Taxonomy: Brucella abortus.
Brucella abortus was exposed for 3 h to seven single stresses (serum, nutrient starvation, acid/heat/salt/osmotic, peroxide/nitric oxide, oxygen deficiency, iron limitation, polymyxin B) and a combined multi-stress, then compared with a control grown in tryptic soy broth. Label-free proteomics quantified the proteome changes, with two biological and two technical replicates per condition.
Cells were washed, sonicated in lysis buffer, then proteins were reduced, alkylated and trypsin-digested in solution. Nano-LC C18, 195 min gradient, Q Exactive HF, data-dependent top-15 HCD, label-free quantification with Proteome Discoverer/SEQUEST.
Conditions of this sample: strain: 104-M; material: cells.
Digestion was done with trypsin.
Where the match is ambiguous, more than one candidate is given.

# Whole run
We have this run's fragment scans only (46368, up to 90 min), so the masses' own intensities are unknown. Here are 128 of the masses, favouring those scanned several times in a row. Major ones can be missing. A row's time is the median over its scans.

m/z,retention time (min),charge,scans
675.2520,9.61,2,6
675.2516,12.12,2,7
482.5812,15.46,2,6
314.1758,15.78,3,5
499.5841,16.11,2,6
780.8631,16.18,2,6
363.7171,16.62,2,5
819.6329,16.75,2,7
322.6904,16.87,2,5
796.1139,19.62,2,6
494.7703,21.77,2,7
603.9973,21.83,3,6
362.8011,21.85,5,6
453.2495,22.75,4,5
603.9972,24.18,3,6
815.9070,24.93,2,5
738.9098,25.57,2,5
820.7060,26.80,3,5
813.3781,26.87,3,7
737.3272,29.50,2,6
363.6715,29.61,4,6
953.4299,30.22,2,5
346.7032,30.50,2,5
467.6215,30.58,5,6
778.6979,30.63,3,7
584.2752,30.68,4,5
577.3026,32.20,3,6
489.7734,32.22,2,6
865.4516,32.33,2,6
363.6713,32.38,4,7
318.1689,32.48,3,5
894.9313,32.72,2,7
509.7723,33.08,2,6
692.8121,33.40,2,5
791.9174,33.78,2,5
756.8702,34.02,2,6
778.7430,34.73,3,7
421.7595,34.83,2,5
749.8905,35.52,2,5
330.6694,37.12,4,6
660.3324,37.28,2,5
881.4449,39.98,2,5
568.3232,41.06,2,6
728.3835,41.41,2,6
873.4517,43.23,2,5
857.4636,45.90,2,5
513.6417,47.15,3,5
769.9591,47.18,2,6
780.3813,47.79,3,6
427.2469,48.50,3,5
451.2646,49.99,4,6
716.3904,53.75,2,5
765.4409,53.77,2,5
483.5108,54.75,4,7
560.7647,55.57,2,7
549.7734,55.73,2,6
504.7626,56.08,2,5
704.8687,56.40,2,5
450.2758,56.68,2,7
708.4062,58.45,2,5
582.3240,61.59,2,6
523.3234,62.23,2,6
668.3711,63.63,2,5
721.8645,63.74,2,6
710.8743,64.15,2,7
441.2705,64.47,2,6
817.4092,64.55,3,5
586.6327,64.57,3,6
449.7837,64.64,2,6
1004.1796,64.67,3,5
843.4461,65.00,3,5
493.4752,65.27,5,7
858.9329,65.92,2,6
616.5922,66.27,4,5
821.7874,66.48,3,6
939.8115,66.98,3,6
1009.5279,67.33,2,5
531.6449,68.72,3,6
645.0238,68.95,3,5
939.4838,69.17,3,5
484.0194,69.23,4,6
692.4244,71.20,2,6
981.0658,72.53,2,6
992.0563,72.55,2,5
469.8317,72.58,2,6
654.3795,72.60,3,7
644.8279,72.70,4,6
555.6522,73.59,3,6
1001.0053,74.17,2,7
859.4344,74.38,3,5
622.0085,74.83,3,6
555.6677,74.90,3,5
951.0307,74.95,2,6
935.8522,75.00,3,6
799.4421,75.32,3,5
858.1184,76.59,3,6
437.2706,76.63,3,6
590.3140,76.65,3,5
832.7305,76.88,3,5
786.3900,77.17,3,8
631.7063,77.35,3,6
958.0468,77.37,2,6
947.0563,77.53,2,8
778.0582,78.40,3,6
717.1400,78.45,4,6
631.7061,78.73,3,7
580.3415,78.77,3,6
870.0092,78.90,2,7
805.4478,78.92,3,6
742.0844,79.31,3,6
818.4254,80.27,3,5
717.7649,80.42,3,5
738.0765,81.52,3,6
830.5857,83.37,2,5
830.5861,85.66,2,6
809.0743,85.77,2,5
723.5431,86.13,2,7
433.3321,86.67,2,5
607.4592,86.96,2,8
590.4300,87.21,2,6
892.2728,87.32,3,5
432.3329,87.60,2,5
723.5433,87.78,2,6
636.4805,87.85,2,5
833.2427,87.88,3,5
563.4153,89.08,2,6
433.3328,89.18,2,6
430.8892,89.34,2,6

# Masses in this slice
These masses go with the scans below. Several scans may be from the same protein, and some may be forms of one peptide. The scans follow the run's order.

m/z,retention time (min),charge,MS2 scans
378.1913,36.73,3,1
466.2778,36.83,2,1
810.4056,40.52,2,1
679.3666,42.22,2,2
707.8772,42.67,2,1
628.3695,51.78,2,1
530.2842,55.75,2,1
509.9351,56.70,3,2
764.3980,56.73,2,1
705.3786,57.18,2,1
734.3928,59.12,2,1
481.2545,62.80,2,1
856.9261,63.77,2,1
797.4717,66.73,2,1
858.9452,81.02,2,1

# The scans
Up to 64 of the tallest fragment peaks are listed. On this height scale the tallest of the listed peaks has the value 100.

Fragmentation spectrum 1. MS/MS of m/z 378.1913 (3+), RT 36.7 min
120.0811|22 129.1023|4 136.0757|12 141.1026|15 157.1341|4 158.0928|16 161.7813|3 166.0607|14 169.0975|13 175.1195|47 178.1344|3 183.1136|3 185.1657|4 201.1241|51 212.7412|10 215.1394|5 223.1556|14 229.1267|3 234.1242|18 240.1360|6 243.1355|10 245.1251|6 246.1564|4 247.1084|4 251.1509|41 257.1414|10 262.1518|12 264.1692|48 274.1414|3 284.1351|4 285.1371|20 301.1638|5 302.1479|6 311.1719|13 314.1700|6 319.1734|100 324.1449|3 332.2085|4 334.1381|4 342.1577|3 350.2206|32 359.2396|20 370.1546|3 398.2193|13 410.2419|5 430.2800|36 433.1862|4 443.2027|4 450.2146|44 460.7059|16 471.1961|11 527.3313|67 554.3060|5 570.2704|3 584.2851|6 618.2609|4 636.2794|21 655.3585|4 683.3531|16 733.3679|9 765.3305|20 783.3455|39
Annotated peaks: no ion series assigned
First choice: unknown

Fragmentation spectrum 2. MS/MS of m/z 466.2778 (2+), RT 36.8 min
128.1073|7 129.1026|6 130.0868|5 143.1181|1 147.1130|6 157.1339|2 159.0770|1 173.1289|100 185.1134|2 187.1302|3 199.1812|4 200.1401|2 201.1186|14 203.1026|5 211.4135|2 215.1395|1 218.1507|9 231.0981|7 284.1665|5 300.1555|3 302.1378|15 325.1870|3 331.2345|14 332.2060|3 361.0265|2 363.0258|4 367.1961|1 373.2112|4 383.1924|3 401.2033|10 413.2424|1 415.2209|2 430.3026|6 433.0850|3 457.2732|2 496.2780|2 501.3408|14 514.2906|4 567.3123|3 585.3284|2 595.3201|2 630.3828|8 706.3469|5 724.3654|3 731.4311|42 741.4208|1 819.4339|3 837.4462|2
Annotated peaks:
mz,ion
129.1026,y1-H2O
130.0868,y1-NH3
147.1130,y1
173.1289,a2
200.1401,y2-H2O
203.1026,internal TE-CO
215.1395,internal IT
218.1507,y2
231.0981,internal TE
300.1555,internal EAV
302.1378,internal TEA
331.2345,y3
401.2033,internal TEAV
413.2424,internal EAVL
415.2209,internal ITEA
430.3026,y4
457.2732,precursor-H2O(2+)
501.3408,y5
630.3828,y6
731.4311,y7
First choice: SITEAVLAK
Certainty: confident
Source protein: Cytochrome b (petB, Q57BX5)

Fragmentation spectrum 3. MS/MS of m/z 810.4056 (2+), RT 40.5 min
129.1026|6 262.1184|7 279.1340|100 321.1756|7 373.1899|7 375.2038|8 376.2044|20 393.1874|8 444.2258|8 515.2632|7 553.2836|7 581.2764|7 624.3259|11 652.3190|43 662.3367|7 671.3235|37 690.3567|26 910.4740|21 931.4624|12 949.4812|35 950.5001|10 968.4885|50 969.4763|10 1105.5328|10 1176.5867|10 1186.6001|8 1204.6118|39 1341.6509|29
Annotated peaks: no ion series assigned
First choice: no confident match

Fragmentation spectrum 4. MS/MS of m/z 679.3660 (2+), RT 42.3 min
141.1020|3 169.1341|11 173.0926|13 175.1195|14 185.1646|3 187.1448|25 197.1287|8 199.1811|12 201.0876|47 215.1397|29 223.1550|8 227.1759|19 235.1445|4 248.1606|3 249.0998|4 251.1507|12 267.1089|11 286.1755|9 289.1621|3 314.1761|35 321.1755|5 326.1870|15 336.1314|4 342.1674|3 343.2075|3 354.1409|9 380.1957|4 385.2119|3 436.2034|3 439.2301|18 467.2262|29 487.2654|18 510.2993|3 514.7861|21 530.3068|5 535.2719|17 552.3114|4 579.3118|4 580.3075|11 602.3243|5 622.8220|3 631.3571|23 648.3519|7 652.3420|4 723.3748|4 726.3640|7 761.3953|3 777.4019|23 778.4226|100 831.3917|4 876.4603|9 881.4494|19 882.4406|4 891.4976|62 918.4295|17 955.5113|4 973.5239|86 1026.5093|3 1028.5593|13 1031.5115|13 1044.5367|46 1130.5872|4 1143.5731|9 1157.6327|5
Annotated peaks:
mz,ion
173.0926,a2
201.0876,b2
248.1606,y2
286.1755,a3
314.1761,b3
380.1957,y7-H2O(2+)
385.2119,b4
487.2654,y9(2+)
535.2719,y5
648.3519,y6
777.4019,y7
876.4603,y8
955.5113,y9-H2O
973.5239,y9
1044.5367,y10
1157.6327,y11
First choice: AEIAPVEISAETK
Certainty: confident
Source protein: Cytochrome b (petB, Q57BX5)
Probably mixed in: ISEHIFTQLNR/2 at m/z 679.37, with y1 175.1195, y2 289.1621, b4 467.2262, y4 530.3068, b5 580.3075, y5 631.3571, y6 778.4226, y8 1028.5593

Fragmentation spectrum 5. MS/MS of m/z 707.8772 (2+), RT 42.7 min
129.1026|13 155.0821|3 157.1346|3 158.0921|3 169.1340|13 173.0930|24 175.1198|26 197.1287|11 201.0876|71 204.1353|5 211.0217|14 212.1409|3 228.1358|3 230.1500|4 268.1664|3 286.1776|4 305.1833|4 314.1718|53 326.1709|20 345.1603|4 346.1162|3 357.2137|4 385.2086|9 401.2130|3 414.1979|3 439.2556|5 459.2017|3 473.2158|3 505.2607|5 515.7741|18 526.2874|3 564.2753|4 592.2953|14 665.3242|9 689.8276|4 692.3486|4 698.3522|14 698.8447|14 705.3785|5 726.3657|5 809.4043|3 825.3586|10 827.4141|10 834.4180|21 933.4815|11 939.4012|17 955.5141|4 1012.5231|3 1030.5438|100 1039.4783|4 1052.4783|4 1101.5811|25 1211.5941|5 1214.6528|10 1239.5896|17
Relative to scan 4, this peptide measures about 57.02 Da heavier. Shared peaks include scan 4's b2, b3 and b4. Shifted by that mass: scan 4's y2 to 305.1833 (y3 here), y5 to 592.2953 (y6 here), y6 to 705.3785 (y7 here), y7 to 834.4180 (y8 here), y8 to 933.4815 (y9 here).
Annotated peaks:
mz,ion
169.1340,internal PV-CO
173.0930,a2
197.1287,internal PV
201.0876,b2
204.1353,y2
212.1409,internal TK-H2O
230.1500,internal TK
268.1664,internal APV
286.1776,a3
305.1833,y3
314.1718,b3
326.1709,internal PVE
357.2137,a4
385.2086,b4
439.2556,internal PVEI
505.2607,y5
515.7741,y10(2+)
526.2874,internal PVEIS
592.2953,y6
705.3785,y7
834.4180,y8
933.4815,y9
1012.5231,y10-H2O
1030.5438,y10
1101.5811,y11
1214.6528,y12
First choice: AEIAPVEISAETKG
Certainty: confident
Source protein: Cytochrome b (petB, Q57BX5)
Probably mixed in: VNC(+57.02)ALVSPTQLNC(+57.02)TSSAGSR/3 at m/z 708.01, with y1 175.1198, y6 564.2753, y7 665.3242, y8 825.3586, y9 939.4012, y10 1052.4783

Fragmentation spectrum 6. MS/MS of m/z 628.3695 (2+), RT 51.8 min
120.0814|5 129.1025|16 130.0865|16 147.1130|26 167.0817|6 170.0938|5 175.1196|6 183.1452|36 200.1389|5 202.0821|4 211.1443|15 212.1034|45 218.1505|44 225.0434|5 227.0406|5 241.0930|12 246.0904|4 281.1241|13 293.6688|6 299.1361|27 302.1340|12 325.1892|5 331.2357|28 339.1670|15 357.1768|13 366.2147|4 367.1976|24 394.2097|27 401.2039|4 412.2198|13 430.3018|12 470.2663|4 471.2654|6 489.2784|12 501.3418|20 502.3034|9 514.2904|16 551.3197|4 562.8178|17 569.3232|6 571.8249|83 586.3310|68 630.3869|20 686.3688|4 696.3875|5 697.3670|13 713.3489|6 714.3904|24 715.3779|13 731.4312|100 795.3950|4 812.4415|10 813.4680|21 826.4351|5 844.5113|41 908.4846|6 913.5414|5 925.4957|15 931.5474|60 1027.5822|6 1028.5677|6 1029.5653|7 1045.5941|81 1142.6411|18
Compared with scan 2, this peptide measures about 324.18 Da heavier. Recurring here: that scan's y1, y2, y3, y4, y5, y6 and y7.
Annotated peaks:
mz,ion
129.1025,y1-H2O
130.0865,y1-NH3
147.1130,y1
200.1389,y2-H2O
202.0821,internal NS
211.1443,b2
212.1034,internal PN
218.1505,y2
281.1241,internal PNS-H2O
299.1361,internal PNS
302.1340,internal TEA
325.1892,b3
331.2357,y3
366.2147,y7(2+)
394.2097,b4-H2O
401.2039,internal TEAV
412.2198,b4
430.3018,y4
501.3418,y5
514.2904,y10-H2O(2+)
562.8178,y11-H2O(2+)
571.8249,y11(2+)
630.3869,y6
714.3904,y7-NH3
731.4312,y7
826.4351,b8
844.5113,y8
908.4846,b9-NH3
913.5414,y9-H2O
925.4957,b9
931.5474,y9
1027.5822,y10-H2O
1028.5677,y10-NH3
1029.5653,y10-NH3 13C
1045.5941,y10
1142.6411,y11
First choice: LPNSITEAVLAK
Certainty: confident
Source protein: Cytochrome b (petB, Q57BX5)

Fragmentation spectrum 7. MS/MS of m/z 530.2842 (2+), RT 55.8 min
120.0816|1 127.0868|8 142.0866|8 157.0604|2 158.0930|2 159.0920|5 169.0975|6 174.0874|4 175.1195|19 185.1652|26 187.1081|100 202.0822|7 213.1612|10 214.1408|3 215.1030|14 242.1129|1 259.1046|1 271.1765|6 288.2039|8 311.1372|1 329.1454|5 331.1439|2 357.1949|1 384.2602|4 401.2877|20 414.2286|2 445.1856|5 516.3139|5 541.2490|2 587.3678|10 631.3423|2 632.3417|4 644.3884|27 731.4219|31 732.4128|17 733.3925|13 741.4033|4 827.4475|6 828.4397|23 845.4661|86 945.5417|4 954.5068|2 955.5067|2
Annotated peaks:
mz,ion
158.0930,y1-NH3
159.0920,W immonium
174.0874,internal NS-CO
175.1195,y1
187.1081,a2
202.0822,internal NS
215.1030,b2
259.1046,internal NSG
271.1765,y2-NH3
288.2039,y2
311.1372,b3-H2O
329.1454,b3
357.1949,internal GWL
384.2602,y3-NH3
401.2877,y3
414.2286,y7-H2O(2+)
445.1856,internal NSGW
587.3678,y4
644.3884,y5
731.4219,y6
827.4475,y7-H2O
828.4397,y7-NH3
845.4661,y7
First choice: DVNSGWLLR
Certainty: confident
Source protein: Cytochrome b (petB, Q57BX5)

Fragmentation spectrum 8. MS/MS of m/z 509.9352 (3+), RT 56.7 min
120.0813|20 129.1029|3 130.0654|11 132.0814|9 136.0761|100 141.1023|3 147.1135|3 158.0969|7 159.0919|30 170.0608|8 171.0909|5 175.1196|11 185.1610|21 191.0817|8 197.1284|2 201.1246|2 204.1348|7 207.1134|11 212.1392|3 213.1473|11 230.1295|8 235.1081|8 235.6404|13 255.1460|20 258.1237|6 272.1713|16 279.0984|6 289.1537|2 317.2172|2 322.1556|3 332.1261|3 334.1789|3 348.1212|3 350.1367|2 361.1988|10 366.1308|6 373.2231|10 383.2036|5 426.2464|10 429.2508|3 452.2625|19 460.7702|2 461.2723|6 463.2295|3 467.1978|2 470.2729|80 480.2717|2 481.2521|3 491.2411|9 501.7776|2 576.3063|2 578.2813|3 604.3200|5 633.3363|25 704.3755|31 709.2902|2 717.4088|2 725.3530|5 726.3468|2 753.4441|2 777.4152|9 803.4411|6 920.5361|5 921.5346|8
Annotated peaks:
mz,ion
120.0813,F immonium
136.0761,Y immonium
175.1196,y1
207.1134,internal SF-CO
235.1081,internal SF
235.6404,y4(2+)
255.1460,y2-NH3
272.1713,y2
279.0984,internal YD
332.1261,internal DSF-H2O
334.1789,internal SFV
348.1212,internal YDS-H2O
350.1367,internal DSF
366.1308,internal YDS
373.2231,y3
452.2625,y4-H2O
470.2729,y4
578.2813,b5
633.3363,y5
704.3755,y6
725.3530,b6
803.4411,y7
First choice: LVYDSFVAYPTPR
Certainty: confident
Source protein: Cytochrome b (petB, Q57BX5)

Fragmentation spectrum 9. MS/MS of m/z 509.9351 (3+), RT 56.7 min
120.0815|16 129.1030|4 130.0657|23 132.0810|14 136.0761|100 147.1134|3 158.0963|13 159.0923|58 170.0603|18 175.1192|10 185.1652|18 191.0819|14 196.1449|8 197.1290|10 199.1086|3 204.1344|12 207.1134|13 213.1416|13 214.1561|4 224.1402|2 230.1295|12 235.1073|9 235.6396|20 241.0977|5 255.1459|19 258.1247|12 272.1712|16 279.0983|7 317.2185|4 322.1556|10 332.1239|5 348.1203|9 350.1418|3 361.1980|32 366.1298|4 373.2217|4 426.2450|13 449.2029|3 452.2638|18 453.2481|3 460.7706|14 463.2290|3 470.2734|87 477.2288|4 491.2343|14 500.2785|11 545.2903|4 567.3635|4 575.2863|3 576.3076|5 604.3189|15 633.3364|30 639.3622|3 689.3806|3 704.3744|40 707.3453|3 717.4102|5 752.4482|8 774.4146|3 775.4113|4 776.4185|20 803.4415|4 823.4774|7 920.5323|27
The same precursor as scan 8 and at about the same time. Shared peaks include scan 8's y1, y2, y3, y4, y4(2+), y5, y6 and y7.
Annotated peaks:
mz,ion
120.0815,F immonium
136.0761,Y immonium
175.1192,y1
185.1652,a2
199.1086,internal PT
207.1134,internal SF-CO
235.1073,internal SF
235.6396,y4(2+)
255.1459,y2-NH3
272.1712,y2
279.0983,internal YD
348.1203,internal YDS-H2O
366.1298,internal YDS
373.2217,y3
449.2029,internal DSFV
452.2638,y4-H2O
453.2481,y4-NH3
470.2734,y4
633.3364,y5
704.3744,y6
707.3453,b6-H2O
803.4415,y7
First choice: LVYDSFVAYPTPR
Certainty: confident
Source protein: Cytochrome b (petB, Q57BX5)
Probably mixed in: WAYWPANAHIIGK/3 at m/z 509.60, with y1 147.1134, y2 204.1344, b2 258.1247, y3 317.2185, y5 567.3635, y8 823.4774, y9 920.5323

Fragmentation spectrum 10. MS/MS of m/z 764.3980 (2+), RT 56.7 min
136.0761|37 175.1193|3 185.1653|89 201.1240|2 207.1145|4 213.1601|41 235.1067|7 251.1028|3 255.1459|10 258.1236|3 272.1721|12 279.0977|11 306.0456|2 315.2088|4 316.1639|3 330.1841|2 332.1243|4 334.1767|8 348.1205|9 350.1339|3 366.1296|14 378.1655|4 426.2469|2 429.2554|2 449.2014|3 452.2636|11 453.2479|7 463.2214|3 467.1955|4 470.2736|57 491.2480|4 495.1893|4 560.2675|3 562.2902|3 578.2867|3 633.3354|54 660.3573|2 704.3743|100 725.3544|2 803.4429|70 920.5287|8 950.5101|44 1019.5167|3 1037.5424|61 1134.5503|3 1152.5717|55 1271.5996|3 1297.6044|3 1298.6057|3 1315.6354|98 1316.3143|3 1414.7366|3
The same neutral mass as scan 9, in a different charge state and at about the same time. Shared peaks include scan 9's y1, y2, y4, y5, y6 and y7.
Annotated peaks:
mz,ion
136.0761,Y immonium
175.1193,y1
185.1653,a2
207.1145,internal SF-CO
213.1601,b2
235.1067,internal SF
251.1028,internal YD-CO
255.1459,y2-NH3
272.1721,y2
279.0977,internal YD
316.1639,internal SFV-H2O
332.1243,internal DSF-H2O
334.1767,internal SFV
348.1205,internal YDS-H2O
350.1339,internal DSF
366.1296,internal YDS
378.1655,internal VYD
449.2014,internal DSFV
452.2636,y4-H2O
453.2479,y4-NH3
470.2736,y4
491.2480,b4
560.2675,b5-H2O
578.2867,b5
633.3354,y5
704.3743,y6
725.3544,b6
803.4429,y7
950.5101,y8
1037.5424,y9
1134.5503,y10-H2O
1152.5717,y10
1298.6057,y11-NH3
1315.6354,y11
First choice: LVYDSFVAYPTPR
Certainty: confident
Source protein: Cytochrome b (petB, Q57BX5)

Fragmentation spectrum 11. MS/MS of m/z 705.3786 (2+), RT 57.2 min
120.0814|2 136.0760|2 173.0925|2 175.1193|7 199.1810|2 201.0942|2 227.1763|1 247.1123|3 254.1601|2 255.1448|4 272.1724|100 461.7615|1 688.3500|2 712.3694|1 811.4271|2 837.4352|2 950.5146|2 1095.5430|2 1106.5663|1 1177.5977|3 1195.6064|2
Annotated peaks:
mz,ion
199.1810,a2
227.1763,b2
837.4352,b7
950.5146,b8
1106.5663,b10-H2O
1177.5977,b11-H2O
1195.6064,b11
First choice: LIEMVHNISSAVP
Certainty: probable

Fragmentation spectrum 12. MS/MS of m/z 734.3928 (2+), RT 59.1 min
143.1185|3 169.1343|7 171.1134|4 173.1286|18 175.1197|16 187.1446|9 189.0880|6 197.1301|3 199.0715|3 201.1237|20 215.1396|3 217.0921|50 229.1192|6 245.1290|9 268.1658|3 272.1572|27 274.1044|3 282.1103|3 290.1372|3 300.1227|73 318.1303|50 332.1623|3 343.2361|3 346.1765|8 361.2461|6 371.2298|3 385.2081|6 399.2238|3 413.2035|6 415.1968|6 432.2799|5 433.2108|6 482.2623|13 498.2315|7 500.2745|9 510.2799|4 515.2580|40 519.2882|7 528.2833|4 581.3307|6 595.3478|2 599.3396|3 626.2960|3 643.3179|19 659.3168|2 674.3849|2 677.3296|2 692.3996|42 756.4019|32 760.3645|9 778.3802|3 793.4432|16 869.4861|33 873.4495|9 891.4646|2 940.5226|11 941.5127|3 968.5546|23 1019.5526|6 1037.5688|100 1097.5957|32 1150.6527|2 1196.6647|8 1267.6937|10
Annotated peaks:
mz,ion
187.1446,internal TL-CO
189.0880,a2
197.1301,internal TL-H2O
199.0715,b2-H2O
215.1396,internal TL
245.1290,internal PF
290.1372,a3
300.1227,b3-H2O
318.1303,b3
332.1623,internal PYA
343.2361,y3-H2O
346.1765,internal PFT
361.2461,y3
413.2035,b4-H2O
432.2799,y4
433.2108,internal TPYA
510.2799,y9-H2O(2+)
519.2882,y9(2+)
595.3478,y5
674.3849,y6-H2O
677.3296,internal PFTPYA
692.3996,y6
793.4432,y7
940.5226,y8
1019.5526,y9-H2O
1037.5688,y9
1150.6527,y10
First choice: TDTLPFTPYATIK
Certainty: confident
Source protein: Cytochrome b (petB, Q57BX5)
Probably mixed in: SIAVEVLLQPQDR/2 at m/z 734.41, with y1 175.1197, b2 201.1237, b4 371.2298, b5 500.2745, y4 515.2580, b6 599.3396, y5 643.3179, y6 756.4019, y7 869.4861, y8 968.5546, y9 1097.5957, y10 1196.6647

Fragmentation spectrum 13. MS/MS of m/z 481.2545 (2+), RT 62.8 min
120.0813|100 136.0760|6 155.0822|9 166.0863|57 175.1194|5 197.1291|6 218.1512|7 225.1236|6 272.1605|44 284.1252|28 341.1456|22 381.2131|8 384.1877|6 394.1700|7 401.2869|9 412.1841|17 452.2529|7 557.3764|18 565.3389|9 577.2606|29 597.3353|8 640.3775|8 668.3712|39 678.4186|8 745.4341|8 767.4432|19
Annotated peaks: no ion series assigned
First choice: no confident match

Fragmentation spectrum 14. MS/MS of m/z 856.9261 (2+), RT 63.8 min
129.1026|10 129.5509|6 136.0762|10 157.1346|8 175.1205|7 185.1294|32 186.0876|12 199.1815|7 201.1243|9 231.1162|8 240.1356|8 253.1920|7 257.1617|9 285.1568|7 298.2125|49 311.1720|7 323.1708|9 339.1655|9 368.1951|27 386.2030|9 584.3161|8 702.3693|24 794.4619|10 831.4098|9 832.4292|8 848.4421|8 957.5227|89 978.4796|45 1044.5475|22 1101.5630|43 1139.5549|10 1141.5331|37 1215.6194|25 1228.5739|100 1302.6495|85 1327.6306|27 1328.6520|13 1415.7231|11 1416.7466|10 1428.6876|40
Annotated peaks: no ion series assigned
First choice: no peptide assigned
Seems to contain ions of: LAILSNGSPAMLEAAVR/2 at m/z 856.98, with y1 175.1205, b2 185.1294, b3 298.2125, y9 957.5227, y10 1044.5475, y12 1215.6194, y13 1302.6495, y14 1415.7231

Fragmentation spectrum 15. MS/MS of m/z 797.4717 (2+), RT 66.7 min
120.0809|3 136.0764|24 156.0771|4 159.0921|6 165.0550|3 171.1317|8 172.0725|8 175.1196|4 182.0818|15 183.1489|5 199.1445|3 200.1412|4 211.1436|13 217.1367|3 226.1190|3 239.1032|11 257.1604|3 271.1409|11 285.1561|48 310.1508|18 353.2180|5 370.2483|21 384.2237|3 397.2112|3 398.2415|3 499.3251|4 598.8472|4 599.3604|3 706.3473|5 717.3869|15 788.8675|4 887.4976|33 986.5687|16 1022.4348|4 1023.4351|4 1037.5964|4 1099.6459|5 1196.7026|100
Annotated peaks:
mz,ion
172.0725,internal GN
175.1196,y1
183.1489,internal IP-CO
211.1436,internal IP
257.1604,a3
285.1561,b3
370.2483,a4
398.2415,b4
598.8472,y12(2+)
717.3869,y7
887.4976,y9
986.5687,y10
1099.6459,y11
1196.7026,y12
First choice: IGNIPLVGIGGLSVER
Certainty: probable
Source protein: Thiamine-phosphate synthase (BruAb1_0209, Q57FG6)

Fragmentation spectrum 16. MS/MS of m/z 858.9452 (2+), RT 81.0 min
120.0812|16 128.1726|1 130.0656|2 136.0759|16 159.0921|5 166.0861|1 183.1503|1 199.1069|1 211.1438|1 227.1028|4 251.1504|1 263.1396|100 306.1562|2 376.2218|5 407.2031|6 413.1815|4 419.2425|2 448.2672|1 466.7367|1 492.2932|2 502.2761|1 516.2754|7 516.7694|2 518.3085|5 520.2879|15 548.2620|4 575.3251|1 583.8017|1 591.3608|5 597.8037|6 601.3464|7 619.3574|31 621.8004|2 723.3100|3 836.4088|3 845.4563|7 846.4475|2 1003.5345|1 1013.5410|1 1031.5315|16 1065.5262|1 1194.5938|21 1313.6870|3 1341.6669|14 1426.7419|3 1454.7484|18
Annotated peaks:
mz,ion
120.0812,F immonium
136.0759,Y immonium
159.0921,W immonium
166.0861,y1
183.1503,internal LP-CO
199.1069,b2
211.1438,internal LP
227.1028,internal PE
251.1504,internal HI
263.1396,y2
306.1562,internal PAH
376.2218,y3
407.2031,b4
413.1815,internal PEW
419.2425,internal PAHI
492.2932,a5
502.2761,b5-H2O
516.2754,b9(2+)
518.3085,internal PAHIV
520.2879,b5
591.3608,a6
597.8037,b10(2+)
601.3464,b6-H2O
619.3574,b6
723.3100,internal PEWYF
845.4563,b8
1003.5345,a9
1031.5315,b9
1194.5938,b10
1341.6669,b11
1454.7484,b12
First choice: TPAHIVPEWYFLPF
Certainty: confident
Source protein: Cytochrome b (petB, Q57BX5)

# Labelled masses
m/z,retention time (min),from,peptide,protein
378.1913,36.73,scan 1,no label,-
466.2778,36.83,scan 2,SITEAVLAK,petB
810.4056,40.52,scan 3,no label,-
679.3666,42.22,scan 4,AEIAPVEISAETK,petB
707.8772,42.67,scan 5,AEIAPVEISAETKG,petB
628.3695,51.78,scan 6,LPNSITEAVLAK,petB
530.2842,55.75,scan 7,DVNSGWLLR,petB
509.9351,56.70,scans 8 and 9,LVYDSFVAYPTPR,petB
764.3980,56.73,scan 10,LVYDSFVAYPTPR,petB
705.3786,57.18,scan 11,LIEMVHNISSAVP,-
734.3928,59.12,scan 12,TDTLPFTPYATIK,petB
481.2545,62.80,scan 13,no label,-
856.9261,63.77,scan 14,no label,-
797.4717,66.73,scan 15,IGNIPLVGIGGLSVER,Thiamine-phosphate synthase (Q57FG6)
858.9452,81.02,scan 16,TPAHIVPEWYFLPF,petB

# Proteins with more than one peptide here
- Scans 2, 4, 5, 6, 7, 8, 9, 10, 12 and 16: 8 peptides of Cytochrome b (petB, Q57BX5). These scans cover residues 27-39, 86-94, 233-245, 282-295, 403-414 and 419-432 of its 432 residues.